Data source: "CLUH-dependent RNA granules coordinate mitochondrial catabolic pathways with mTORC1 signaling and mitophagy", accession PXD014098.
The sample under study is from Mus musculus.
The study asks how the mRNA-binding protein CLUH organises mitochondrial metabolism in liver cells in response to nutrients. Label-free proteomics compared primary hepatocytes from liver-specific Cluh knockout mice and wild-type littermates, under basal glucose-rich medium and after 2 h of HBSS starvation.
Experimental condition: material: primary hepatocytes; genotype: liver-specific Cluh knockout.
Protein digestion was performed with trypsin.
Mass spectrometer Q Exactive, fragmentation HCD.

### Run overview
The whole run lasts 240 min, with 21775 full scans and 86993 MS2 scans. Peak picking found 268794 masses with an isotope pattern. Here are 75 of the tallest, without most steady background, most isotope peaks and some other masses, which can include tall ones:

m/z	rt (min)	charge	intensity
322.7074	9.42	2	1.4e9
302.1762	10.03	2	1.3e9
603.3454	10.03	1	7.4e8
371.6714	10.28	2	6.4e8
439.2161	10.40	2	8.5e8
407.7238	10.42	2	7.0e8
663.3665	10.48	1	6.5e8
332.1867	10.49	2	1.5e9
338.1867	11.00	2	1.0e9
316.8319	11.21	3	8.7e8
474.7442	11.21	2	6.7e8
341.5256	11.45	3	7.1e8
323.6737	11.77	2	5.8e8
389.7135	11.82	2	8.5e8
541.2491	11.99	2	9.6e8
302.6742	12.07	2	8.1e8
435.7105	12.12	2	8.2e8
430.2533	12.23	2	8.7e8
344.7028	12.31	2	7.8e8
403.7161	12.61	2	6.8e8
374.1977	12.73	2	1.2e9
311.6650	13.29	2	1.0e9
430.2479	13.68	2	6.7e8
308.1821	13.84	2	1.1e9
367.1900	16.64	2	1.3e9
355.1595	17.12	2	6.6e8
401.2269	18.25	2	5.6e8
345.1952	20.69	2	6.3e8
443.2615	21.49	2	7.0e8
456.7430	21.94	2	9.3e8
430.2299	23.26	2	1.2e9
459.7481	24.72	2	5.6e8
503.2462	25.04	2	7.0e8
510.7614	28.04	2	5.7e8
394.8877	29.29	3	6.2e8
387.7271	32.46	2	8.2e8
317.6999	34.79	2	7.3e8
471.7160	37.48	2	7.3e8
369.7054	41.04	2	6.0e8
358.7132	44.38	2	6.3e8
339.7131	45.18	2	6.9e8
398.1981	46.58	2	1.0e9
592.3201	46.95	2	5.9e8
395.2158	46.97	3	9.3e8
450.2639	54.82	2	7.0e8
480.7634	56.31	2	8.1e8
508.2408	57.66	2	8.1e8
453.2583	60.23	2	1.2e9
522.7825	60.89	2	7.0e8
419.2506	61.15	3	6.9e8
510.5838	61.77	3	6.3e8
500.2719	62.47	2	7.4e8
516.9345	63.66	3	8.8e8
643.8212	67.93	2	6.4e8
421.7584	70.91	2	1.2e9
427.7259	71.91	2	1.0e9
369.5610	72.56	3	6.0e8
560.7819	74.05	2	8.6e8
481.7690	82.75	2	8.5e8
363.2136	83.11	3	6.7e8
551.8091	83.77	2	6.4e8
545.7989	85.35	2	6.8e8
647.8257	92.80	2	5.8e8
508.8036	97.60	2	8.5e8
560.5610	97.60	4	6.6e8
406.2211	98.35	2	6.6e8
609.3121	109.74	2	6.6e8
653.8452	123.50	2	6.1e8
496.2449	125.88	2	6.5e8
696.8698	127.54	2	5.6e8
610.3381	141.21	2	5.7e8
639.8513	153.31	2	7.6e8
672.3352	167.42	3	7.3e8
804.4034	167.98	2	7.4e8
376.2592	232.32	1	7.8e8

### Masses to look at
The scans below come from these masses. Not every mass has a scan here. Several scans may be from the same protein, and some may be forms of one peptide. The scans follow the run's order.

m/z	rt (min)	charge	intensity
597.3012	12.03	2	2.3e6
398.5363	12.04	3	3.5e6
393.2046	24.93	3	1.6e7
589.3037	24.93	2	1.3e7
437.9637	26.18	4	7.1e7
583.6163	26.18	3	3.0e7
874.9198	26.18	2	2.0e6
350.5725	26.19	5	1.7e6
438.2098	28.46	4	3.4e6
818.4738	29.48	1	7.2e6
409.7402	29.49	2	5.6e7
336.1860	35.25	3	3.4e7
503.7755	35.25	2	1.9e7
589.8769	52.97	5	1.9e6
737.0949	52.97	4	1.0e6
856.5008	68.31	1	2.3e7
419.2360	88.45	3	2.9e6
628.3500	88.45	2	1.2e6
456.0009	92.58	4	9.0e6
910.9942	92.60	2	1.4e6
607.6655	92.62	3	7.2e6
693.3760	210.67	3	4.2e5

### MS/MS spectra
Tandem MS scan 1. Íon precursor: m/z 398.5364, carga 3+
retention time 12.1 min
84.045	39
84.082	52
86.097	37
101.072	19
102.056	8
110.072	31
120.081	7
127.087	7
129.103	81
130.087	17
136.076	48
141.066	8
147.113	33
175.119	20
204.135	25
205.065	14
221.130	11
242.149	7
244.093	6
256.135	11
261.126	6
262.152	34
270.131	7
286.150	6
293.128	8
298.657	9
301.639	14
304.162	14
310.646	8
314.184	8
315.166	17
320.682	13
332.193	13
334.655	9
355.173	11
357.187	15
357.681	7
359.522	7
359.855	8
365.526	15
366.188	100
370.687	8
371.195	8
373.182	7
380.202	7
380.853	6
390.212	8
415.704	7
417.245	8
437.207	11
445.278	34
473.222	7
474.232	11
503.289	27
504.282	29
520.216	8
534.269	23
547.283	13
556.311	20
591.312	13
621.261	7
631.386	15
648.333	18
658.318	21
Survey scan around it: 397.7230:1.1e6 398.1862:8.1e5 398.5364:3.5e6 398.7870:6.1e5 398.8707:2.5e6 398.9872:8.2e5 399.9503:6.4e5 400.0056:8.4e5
Candidates, best first:
1. ERSM(ox)TQLQGK [99%]
Source protein: Hydroxyproline dehydrogenase (Prodh2, Q8VCZ9)
Fragment ions:
129.103  y1-H2O+
84.082  immonium K-NH3
84.045  immonium E-H2O
86.097  immonium L/I
445.278  y4+
147.113  y1+
204.135  y2+
556.311  y5-NH3+
101.072  immonium Q
315.166  y3-NH3+
130.087  y1-NH3+
332.193  y3+
355.173  b3-H2O+
314.184  y3-H2O+
520.216  b4+
102.056  a1+
373.182  b3+
621.261  b5+
286.150  b2+

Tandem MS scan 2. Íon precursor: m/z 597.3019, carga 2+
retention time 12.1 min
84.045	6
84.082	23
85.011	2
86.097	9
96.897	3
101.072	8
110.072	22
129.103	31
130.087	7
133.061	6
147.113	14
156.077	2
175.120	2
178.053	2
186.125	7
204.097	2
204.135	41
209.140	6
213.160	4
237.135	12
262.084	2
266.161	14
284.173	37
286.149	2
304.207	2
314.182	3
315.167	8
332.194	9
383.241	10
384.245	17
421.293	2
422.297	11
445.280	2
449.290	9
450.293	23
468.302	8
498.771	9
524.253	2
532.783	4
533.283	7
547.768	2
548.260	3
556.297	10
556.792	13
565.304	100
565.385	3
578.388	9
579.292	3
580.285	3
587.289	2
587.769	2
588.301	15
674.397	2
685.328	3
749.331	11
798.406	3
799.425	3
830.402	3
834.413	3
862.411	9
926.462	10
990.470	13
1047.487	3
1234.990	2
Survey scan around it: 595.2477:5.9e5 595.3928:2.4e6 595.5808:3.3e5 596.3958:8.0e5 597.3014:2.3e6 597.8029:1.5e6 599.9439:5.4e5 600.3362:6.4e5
Same neutral mass as scan 1, at another charge and at about the same time. The peaks in common include that scan's b2+, y1+, y2+, y3+ and y4+.
Candidates, best first:
1. ERSM(ox)TQLQGK [99%]
Source protein: Hydroxyproline dehydrogenase (Prodh2, Q8VCZ9)
Fragment ions:
565.304  precursor-CH4SO++
204.135  y2+
129.103  y1-H2O+
84.082  immonium K-NH3
588.301  precursor-H2O++
147.113  y1+
990.470  b8+
749.331  b6+
86.097  immonium L/I
862.411  b7+
332.194  y3+
315.167  y3-NH3+
101.072  immonium Q
186.125  y2-H2O+
130.087  y1-NH3+
84.045  immonium E-H2O
532.783  y9++
1047.487  b9+
685.328  b6-CH4SO+
314.182  y3-H2O+
834.413  a7+
445.280  y4+
286.149  b2+
524.253  b9++

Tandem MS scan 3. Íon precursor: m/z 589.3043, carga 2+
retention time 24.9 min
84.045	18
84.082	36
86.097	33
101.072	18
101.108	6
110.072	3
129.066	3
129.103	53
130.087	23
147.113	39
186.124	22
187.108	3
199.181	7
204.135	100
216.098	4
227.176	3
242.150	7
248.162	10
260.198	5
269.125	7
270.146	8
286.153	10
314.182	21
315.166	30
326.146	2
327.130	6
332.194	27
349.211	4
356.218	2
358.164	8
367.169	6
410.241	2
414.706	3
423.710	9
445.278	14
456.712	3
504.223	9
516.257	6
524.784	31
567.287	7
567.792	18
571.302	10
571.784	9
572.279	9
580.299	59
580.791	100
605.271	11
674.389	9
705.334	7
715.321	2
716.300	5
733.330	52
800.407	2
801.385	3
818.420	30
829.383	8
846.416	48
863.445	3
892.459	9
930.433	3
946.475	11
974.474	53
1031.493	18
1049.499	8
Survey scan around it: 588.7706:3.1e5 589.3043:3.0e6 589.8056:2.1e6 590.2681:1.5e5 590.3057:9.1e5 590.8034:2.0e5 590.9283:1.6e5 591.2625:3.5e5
Compared with scan 1, the neutral mass is about 15.99 Da lighter. The peaks in common include that scan's b2+, y1+, y2+, y3+ and y4+. Moved by the same mass: that scan's b4+ to 504.223, b5+ to 605.271.
Candidates, best first:
1. ERSMTQLQGK [99%]
Source protein: Hydroxyproline dehydrogenase (Prodh2, Q8VCZ9)
Fragment ions:
204.135  y2+
580.791  precursor-NH3++
580.299  precursor-H2O++
129.103  y1-H2O+
974.474  b8+
733.330  b6+
846.416  b7+
147.113  y1+
84.082  immonium K-NH3
86.097  immonium L/I
524.784  y9++
315.166  y3-NH3+
818.420  a7+
332.194  y3+
130.087  y1-NH3+
186.124  y2-H2O+
314.182  y3-H2O+
84.045  immonium E-H2O
1031.493  b9+
101.072  immonium Q
445.278  y4+
605.271  b5+
946.475  a8+
286.153  b2+
423.710  b7++
892.459  y8+
674.389  y6+
504.223  b4+
358.164  b6-H2O++
829.383  b7-NH3+
269.125  b2-NH3+
705.334  a6+
242.150  QL internal
367.169  b6++
516.257  b9++
101.108  immonium K
716.300  b6-NH3+
187.108  y2-NH3+
414.706  b7-H2O++
715.321  b6-H2O+

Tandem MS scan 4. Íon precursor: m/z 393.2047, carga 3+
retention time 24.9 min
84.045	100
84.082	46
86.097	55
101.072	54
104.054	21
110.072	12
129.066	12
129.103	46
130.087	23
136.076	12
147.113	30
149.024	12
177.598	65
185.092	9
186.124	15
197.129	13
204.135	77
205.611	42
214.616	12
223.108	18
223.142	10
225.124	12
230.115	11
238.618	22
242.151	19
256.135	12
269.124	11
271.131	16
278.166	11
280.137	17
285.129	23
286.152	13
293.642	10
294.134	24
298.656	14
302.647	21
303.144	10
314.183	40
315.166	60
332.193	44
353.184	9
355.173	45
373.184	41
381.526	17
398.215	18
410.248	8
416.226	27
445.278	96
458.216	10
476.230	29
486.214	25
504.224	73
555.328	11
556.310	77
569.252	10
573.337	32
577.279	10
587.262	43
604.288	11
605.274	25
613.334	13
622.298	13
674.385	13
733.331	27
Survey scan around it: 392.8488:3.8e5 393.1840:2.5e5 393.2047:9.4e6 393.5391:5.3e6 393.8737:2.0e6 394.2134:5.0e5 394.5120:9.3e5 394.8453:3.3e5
The same neutral mass as scan 3, in a different charge state and at about the same time. Recurring here: scan 3's b4+, b5+, b6+, y1+, y2+, y3+, y4+ and y6+.
Candidates, best first:
1. ERSMTQLQGK [99%]
Source protein: Hydroxyproline dehydrogenase (Prodh2, Q8VCZ9)
Fragment ions:
84.045  immonium E-H2O
445.278  y4+
556.310  y5-NH3+
204.135  y2+
504.224  b4+
315.166  y3-NH3+
86.097  immonium L/I
101.072  immonium Q
84.082  immonium K-NH3
129.103  y1-H2O+
355.173  b3-H2O+
332.193  y3+
587.262  b5-H2O+
373.184  b3+
314.183  y3-H2O+
573.337  y5+
147.113  y1+
476.230  a4+
733.331  b6+
605.274  b5+
486.214  b4-H2O+
294.134  b5-H2O++
130.087  y1-NH3+
104.054  immonium M
242.151  QL internal
186.124  y2-H2O+
286.152  b2+
674.385  y6+
230.115  TQ internal
269.124  b2-NH3+
577.279  a5+
223.142  y4++

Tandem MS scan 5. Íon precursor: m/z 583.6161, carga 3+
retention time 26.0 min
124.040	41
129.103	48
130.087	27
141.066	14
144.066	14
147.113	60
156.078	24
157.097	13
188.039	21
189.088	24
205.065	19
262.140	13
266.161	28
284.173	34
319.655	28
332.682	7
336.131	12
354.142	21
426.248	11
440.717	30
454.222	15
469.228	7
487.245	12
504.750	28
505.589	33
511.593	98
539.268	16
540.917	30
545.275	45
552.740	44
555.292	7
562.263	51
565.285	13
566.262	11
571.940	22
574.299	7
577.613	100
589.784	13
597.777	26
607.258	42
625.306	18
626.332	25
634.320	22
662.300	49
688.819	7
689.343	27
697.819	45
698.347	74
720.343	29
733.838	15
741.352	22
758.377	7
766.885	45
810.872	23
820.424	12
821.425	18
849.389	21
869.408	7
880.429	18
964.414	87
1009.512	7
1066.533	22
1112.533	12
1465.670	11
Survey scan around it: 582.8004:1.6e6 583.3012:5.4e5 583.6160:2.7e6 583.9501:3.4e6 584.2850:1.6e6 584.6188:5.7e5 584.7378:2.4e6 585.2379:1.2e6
Candidates, best first:
1. DTHQRLEQDAEAAHK [99%]
Source protein: Hydroxyproline dehydrogenase (Prodh2, Q8VCZ9)
Fragment ions:
577.613  precursor-H2O+++
511.593  y13+++
698.347  y12++
147.113  y1+
562.263  b9++
662.300  b11++
129.103  y1-H2O+
766.885  y13++
545.275  y14+++
697.819  b12++
284.173  y2+
440.717  b7++
504.750  b8++
266.161  y2-H2O+
319.655  b5++
689.343  y12-H2O++
130.087  y1-NH3+
597.777  b10++
626.332  y6+
189.088  a2+
634.320  y11++
741.352  y7+
354.142  b3+
880.429  b7+
336.131  b3-H2O+
1465.670  b13+
426.248  y4+
869.408  y8+
555.292  y5+
688.819  b12-H2O++
758.377  y13-NH3++

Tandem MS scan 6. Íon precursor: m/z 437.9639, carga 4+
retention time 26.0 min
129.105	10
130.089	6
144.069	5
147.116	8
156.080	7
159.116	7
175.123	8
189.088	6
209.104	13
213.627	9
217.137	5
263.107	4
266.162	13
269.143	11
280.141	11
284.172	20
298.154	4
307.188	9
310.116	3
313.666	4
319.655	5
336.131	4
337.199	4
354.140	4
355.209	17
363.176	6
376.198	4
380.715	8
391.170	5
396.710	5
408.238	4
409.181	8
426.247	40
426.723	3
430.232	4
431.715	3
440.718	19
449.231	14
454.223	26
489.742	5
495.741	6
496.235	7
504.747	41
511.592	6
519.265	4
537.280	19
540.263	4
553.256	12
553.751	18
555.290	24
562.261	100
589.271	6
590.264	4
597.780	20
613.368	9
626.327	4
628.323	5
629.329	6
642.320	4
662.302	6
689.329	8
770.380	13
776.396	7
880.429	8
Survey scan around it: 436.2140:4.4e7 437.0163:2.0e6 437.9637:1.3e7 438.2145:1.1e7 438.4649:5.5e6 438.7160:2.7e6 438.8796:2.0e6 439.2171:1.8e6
The same neutral mass as scan 5, in a different charge state and at about the same time. The peaks in common include that scan's b9++, b10++, b11++, y2+, y4+, y5+, y6+ and y13+++.
Candidates, best first:
1. DTHQRLEQDAEAAHK [99%]
Source protein: Hydroxyproline dehydrogenase (Prodh2, Q8VCZ9)
Fragment ions:
562.261  b9++
504.747  b8++
426.247  y4+
555.290  y5+
284.172  y2+
597.780  b10++
440.718  b7++
537.280  y5-H2O+
553.751  b9-NH3++
355.209  y3+
266.162  y2-H2O+
209.104  AH internal
553.256  b9-H2O++
280.141  AAH internal
269.143  y5-H2O++
213.627  y4++
880.429  b7+
409.181  EAAH internal
496.235  b8-NH3++
189.088  a2+
662.302  b11++
495.741  b8-H2O++
589.271  b10-NH3++
511.592  y13+++
319.655  b5++
354.140  b3+
336.131  b3-H2O+
626.327  y6+
408.238  y4-H2O+
313.666  y6++
337.199  y3-H2O+
376.198  b6++
431.715  b7-H2O++

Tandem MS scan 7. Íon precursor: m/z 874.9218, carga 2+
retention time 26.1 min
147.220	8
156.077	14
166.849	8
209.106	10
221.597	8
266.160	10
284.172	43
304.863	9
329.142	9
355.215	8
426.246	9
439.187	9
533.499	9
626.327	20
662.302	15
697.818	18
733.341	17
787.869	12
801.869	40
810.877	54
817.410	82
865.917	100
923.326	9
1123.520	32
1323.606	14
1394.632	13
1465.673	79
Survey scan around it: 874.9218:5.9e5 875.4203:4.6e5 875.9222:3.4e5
The same neutral mass as scan 6, in a different charge state and at about the same time. The peaks in common include that scan's b11++, y2+, y3+, y4+ and y6+.
Candidates, best first:
1. DTHQRLEQDAEAAHK [90%]
Source protein: Hydroxyproline dehydrogenase (Prodh2, Q8VCZ9)
Fragment ions:
865.917  precursor-H2O++
817.410  y14++
1465.673  b13+
284.172  y2+
801.869  b14++
1123.520  b9+
626.327  y6+
697.818  b12++
733.341  b13++
662.302  b11++
1323.606  b11+
1394.632  b12+
209.106  AH internal
266.160  y2-H2O+
426.246  y4+
355.215  y3+

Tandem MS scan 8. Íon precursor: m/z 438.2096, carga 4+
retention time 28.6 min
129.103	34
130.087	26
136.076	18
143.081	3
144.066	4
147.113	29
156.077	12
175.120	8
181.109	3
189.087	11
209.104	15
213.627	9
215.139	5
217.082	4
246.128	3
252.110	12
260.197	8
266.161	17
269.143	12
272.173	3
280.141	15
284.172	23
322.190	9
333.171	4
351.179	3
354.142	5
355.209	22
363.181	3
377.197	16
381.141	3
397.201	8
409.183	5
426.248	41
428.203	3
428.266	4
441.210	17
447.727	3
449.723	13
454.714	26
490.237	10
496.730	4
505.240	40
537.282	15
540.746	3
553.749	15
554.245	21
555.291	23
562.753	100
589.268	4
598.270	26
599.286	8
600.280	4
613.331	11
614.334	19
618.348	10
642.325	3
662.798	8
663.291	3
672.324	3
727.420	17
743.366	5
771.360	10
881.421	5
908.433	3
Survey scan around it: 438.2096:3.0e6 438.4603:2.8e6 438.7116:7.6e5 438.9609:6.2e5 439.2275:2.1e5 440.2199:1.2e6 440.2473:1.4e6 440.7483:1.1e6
Against scan 7, this peptide measures about 0.98 Da heavier. Shared peaks include scan 7's y2+, y3+ and y4+. Shifted by that mass, divided by the ion's charge: that scan's b11++ to 662.798.
Candidates, best first:
1. DTHQ(deam)RLEQDAEAAHK [90%]
Source protein: Hydroxyproline dehydrogenase (Prodh2, Q8VCZ9)
Fragment ions:
562.753  b9++
426.248  y4+
505.240  b8++
129.103  y1-H2O+
147.113  y1+
130.087  y1-NH3+
598.270  b10++
284.172  y2+
555.291  y5+
355.209  y3+
554.245  b9-NH3++
441.210  b7++
266.161  y2-H2O+
209.104  AH internal
537.282  y5-H2O+
553.749  b9-H2O++
280.141  AAH internal
269.143  y5-H2O++
189.087  a2+
213.627  y4++
662.798  b11++
354.142  b3+
881.421  b7+
409.183  EAAH internal
589.268  b10-H2O++
496.730  b8-NH3++
217.082  b2+
143.081  AA internal
181.109  AH-CO internal

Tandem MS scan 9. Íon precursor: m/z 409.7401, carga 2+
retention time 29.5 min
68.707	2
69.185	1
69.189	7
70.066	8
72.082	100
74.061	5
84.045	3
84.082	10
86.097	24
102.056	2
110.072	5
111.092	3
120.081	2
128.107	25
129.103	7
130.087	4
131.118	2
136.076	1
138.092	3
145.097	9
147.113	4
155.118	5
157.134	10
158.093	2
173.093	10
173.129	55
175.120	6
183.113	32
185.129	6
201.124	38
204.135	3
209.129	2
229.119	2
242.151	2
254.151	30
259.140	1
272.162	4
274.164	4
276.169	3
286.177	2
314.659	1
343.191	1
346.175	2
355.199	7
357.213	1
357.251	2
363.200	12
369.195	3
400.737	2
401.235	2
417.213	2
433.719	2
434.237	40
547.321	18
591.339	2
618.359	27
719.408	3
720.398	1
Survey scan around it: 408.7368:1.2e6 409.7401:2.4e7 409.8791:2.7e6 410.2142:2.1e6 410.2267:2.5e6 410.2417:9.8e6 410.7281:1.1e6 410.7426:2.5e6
Candidates, best first:
1. VTALASTR [99%]
Source protein: Hydroxyproline dehydrogenase (Prodh2, Q8VCZ9)
Fragment ions:
72.082  immonium V
173.129  a2+
434.237  y4+
201.124  b2+
183.113  b2-H2O+
254.151  b3-H2O+
618.359  y6+
86.097  immonium L/I
547.321  y5+
363.200  y3+
173.093  TA internal
157.134  AL-CO internal
145.097  TA-CO internal
185.129  AL internal
175.120  y1+
74.061  immonium T
272.162  b3+
274.164  y5++
719.408  y7+
276.169  y2+
286.177  TAL internal
346.175  y3-NH3+
158.093  y1-NH3+
400.737  precursor-H2O++
417.213  y4-NH3+
357.213  TALA internal
259.140  y2-NH3+

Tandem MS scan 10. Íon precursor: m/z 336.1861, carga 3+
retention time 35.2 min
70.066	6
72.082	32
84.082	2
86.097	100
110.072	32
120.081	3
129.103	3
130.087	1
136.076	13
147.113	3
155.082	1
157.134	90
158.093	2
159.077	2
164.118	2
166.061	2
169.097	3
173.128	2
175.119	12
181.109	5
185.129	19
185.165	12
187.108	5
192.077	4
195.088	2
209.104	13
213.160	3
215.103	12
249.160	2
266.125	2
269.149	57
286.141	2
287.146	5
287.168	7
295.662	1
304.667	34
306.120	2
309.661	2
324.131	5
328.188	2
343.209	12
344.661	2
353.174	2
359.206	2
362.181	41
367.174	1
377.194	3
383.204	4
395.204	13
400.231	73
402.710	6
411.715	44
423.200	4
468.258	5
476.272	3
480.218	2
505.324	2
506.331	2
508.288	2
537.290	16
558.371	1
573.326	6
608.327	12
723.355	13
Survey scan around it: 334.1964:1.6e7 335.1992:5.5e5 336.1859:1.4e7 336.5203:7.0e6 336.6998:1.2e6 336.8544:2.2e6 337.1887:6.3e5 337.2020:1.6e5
Candidates, best first:
1. ALVDAHGPAR [99%]
Source protein: Hydroxyproline dehydrogenase (Prodh2, Q8VCZ9)
Fragment ions:
86.097  immonium L/I
157.134  a2+
400.231  y4+
269.149  y5++
411.715  y8++
362.181  y7++
304.667  y6++
110.072  immonium H
72.082  immonium V
185.129  b2+
537.290  y5+
723.355  y7+
209.104  AH internal
175.119  y1+
215.103  VD internal
608.327  y6+
343.209  y3+
185.165  LV-CO internal
70.066  immonium P
402.710  y8-H2O++
468.258  y9++
324.131  DAH internal
187.108  VD-CO internal
181.109  AH-CO internal
423.200  VDAH internal
383.204  y4-NH3+
169.097  PA internal
213.160  LV internal
353.174  y7-H2O++
195.088  HG internal
328.188  LVD internal
286.141  VDA internal
266.125  AHG internal
158.093  y1-NH3+
155.082  GP internal

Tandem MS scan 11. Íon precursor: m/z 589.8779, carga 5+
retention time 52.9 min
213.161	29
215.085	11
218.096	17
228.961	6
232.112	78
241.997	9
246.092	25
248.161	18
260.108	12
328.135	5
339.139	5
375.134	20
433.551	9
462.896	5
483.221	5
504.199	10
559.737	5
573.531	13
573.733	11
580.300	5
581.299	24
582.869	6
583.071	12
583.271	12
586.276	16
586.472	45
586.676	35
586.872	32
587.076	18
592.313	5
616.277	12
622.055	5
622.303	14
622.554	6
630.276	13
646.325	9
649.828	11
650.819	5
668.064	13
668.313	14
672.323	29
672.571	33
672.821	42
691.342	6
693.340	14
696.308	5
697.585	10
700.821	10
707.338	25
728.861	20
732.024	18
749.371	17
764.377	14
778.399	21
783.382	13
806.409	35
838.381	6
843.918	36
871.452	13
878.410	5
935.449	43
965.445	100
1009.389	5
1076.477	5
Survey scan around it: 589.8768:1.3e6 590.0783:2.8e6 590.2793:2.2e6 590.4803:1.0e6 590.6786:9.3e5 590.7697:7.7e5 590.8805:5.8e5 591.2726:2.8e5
Candidates, best first:
1. C(cam)VSNHGPPC(cam)HLMVASHNEESVRQATK [99%]
Source protein: Hydroxyproline dehydrogenase (Prodh2, Q8VCZ9)
Fragment ions:
232.112  a2+
586.472  precursor-NH3^5
843.918  y15++
586.676  precursor-NH3^5 isotope
586.872  precursor-NH3^5 2nd isotope
581.299  y10++
778.399  y14++
728.861  y13++
248.161  y2+
587.076  precursor-NH3^5 3rd isotope
732.024  y19+++
586.276  precursor-H2O^5
693.340  y12++
764.377  y20+++
783.382  y21+++
630.276  b11++
260.108  b2+
649.828  y11++
573.733  b10++
646.325  y17+++
433.551  y11+++
1009.389  b9+
328.135  b6++
339.139  SNH internal
Likely interfering peptide: NMEVDVQAM(ox)K [z=2] - b2+ 246.092, b3+ 375.134, y5+ 592.313, y6+ 707.338, y7+ 806.409, y8+ 935.449

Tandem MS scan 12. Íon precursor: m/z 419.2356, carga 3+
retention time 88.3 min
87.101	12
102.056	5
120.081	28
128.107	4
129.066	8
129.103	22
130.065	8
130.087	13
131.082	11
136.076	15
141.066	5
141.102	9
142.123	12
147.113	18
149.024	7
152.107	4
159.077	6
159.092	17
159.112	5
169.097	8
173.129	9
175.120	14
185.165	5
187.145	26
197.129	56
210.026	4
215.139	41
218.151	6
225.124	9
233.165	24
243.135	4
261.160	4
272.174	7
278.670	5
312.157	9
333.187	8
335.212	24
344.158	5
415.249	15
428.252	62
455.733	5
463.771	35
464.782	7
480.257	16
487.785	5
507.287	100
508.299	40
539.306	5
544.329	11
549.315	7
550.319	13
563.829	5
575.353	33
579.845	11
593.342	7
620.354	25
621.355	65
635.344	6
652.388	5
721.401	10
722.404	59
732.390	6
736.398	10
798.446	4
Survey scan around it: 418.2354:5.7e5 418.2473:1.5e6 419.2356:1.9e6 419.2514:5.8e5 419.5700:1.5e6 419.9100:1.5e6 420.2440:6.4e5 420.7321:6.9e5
Candidates, best first:
1. ELSAWIQRPR [99%]
Source protein: Hydroxyproline dehydrogenase (Prodh2, Q8VCZ9)
Fragment ions:
507.287  y8++
428.252  y6++
215.139  a2+
463.771  y7++
335.212  y5++
159.092  immonium W
175.120  y1+
225.124  b2-H2O+
312.157  b3-H2O+
272.174  y2+
563.829  y9++
539.306  y4-NH3+
278.670  y4++
652.388  y5-NH3+
102.056  a1+
243.135  b2+

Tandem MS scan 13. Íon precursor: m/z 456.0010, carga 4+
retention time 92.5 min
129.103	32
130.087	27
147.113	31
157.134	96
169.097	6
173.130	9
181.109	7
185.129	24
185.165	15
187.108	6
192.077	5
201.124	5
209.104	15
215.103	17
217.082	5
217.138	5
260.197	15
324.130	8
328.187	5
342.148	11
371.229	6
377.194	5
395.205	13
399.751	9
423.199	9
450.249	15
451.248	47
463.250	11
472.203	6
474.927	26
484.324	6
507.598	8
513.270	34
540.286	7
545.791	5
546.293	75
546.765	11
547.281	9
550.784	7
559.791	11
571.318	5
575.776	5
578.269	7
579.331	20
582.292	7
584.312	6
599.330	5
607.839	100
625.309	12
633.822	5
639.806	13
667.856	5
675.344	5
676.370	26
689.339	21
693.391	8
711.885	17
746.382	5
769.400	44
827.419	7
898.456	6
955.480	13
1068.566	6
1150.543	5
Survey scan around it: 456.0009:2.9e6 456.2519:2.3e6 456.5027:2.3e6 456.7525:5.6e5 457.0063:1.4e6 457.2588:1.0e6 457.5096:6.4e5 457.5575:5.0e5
Compared with scan 10, this peptide measures about 814.44 Da heavier. The peaks in common include scan 10's b2+. Moved by the same mass, divided by the ion's charge: scan 10's y5++ to 676.370 (y12++ here), y6++ to 711.885 (y13++ here), y7++ to 769.400 (y14++ here).
Candidates, best first:
1. ALVDAHGPARNSLMQLK [99%]
Source protein: Hydroxyproline dehydrogenase (Prodh2, Q8VCZ9)
Fragment ions:
607.839  y11++
157.134  a2+
546.293  y15+++
451.248  y12+++
769.400  y14++
513.270  y14+++
129.103  y1-H2O+
147.113  y1+
130.087  y1-NH3+
676.370  y12++
474.927  y13+++
185.129  b2+
579.331  y10++
215.103  VD internal
711.885  y13++
260.197  y2+
209.104  AH internal
423.199  VDAH internal
173.130  SL-CO internal
324.130  DAH internal
181.109  AH-CO internal
187.108  VD-CO internal
169.097  PA internal
371.229  y3-NH3+
599.330  y11-NH3++
328.187  LVD internal
201.124  SL internal
667.856  y12-NH3++

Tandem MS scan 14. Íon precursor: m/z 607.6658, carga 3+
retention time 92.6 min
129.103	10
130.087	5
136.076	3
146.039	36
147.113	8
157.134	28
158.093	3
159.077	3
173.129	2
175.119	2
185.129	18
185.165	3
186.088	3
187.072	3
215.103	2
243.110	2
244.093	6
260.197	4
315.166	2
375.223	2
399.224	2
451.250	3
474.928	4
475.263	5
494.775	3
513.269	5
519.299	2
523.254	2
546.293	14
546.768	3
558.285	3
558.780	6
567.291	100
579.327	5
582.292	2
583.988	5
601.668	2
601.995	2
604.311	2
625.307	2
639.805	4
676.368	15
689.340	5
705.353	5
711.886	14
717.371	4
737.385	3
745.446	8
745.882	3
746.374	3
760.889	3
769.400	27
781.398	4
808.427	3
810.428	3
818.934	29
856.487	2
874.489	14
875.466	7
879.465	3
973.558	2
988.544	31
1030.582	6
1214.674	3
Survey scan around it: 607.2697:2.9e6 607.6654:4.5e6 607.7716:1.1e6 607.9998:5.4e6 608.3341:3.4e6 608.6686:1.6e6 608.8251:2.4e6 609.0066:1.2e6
Same neutral mass as scan 13, at another charge and at about the same time. Shared peaks include scan 13's y1+, y2+, y10++, y12++, y13++, y14++, y14+++ and y15+++.
Candidates, best first:
1. ALVDAHGPARNSLMQLK [99%]
Source protein: Hydroxyproline dehydrogenase (Prodh2, Q8VCZ9)
Fragment ions:
818.934  y15++
157.134  a2+
769.400  y14++
185.129  b2+
676.368  y12++
546.293  y15+++
711.886  y13++
129.103  y1-H2O+
147.113  y1+
130.087  y1-NH3+
513.269  y14+++
583.988  y16+++
579.327  y10++
781.398  b15++
260.197  y2+
717.371  b14++
810.428  y15-NH3++
494.775  b10++
1214.674  y11+
187.072  DA internal
760.889  y14-NH3++
159.077  DA-CO internal
315.166  NSL internal
601.995  precursor-NH3+++
215.103  VD internal
399.224  b4+
601.668  precursor-H2O+++
519.299  y4+

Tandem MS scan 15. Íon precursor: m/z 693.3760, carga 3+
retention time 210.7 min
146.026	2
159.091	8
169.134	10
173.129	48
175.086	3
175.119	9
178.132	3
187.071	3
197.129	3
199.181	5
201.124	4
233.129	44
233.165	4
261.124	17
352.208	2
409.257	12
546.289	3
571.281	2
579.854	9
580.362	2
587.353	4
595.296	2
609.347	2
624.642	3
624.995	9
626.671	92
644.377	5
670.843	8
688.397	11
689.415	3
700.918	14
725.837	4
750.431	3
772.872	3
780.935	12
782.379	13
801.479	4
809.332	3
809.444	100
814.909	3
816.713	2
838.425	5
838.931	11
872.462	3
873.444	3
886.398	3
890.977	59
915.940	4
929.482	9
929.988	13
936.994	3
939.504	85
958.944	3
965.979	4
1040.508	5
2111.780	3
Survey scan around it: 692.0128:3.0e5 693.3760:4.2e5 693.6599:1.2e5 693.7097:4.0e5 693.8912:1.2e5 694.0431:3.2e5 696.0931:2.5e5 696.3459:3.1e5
Candidates, best first:
1. SIPYGC(cam)LEEVIPYLIRR [99%]
Source protein: Hydroxyproline dehydrogenase (Prodh2, Q8VCZ9)
Fragment ions:
809.444  y13++
626.671  y15+++
939.504  y15++
890.977  y14++
173.129  a2+
233.129  PY-CO internal
261.124  PY internal
700.918  y11++
780.935  y12++
409.257  y6++
175.119  y1+
579.854  y9++
644.377  y10++
201.124  b2+

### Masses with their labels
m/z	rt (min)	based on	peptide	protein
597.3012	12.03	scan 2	ERSM(ox)TQLQGK	Prodh2
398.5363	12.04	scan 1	ERSM(ox)TQLQGK	Prodh2
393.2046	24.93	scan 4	ERSMTQLQGK	Prodh2
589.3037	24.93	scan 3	ERSMTQLQGK	Prodh2
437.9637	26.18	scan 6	DTHQRLEQDAEAAHK	Prodh2
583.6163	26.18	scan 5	DTHQRLEQDAEAAHK	Prodh2
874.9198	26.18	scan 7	DTHQRLEQDAEAAHK	Prodh2
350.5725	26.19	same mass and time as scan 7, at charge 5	DTHQRLEQDAEAAHK	Prodh2
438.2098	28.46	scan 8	DTHQ(deam)RLEQDAEAAHK	Prodh2
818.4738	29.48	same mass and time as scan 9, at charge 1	VTALASTR	Prodh2
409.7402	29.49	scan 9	VTALASTR	Prodh2
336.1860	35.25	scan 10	ALVDAHGPAR	Prodh2
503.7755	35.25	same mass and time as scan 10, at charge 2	ALVDAHGPAR	Prodh2
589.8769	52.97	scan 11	C(cam)VSNHGPPC(cam)HLMVASHNEESVRQATK	Prodh2
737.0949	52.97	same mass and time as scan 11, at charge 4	C(cam)VSNHGPPC(cam)HLMVASHNEESVRQATK	Prodh2
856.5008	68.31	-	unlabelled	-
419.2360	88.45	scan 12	ELSAWIQRPR	Prodh2
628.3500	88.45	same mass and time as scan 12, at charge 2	ELSAWIQRPR	Prodh2
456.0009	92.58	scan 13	ALVDAHGPARNSLMQLK	Prodh2
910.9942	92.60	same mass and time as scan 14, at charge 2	ALVDAHGPARNSLMQLK	Prodh2
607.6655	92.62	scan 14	ALVDAHGPARNSLMQLK	Prodh2
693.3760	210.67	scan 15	SIPYGC(cam)LEEVIPYLIRR	Prodh2

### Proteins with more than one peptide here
- Scans 1, 2, 3, 4, 5, 6, 7, 8, 9, 10, 11, 12, 13, 14 and 15: 8 peptides of Hydroxyproline dehydrogenase (Prodh2, Q8VCZ9). These scans cover residues 144-168, 172-181, 279-293, 311-320, 345-370 and 409-425 of its 456 residues.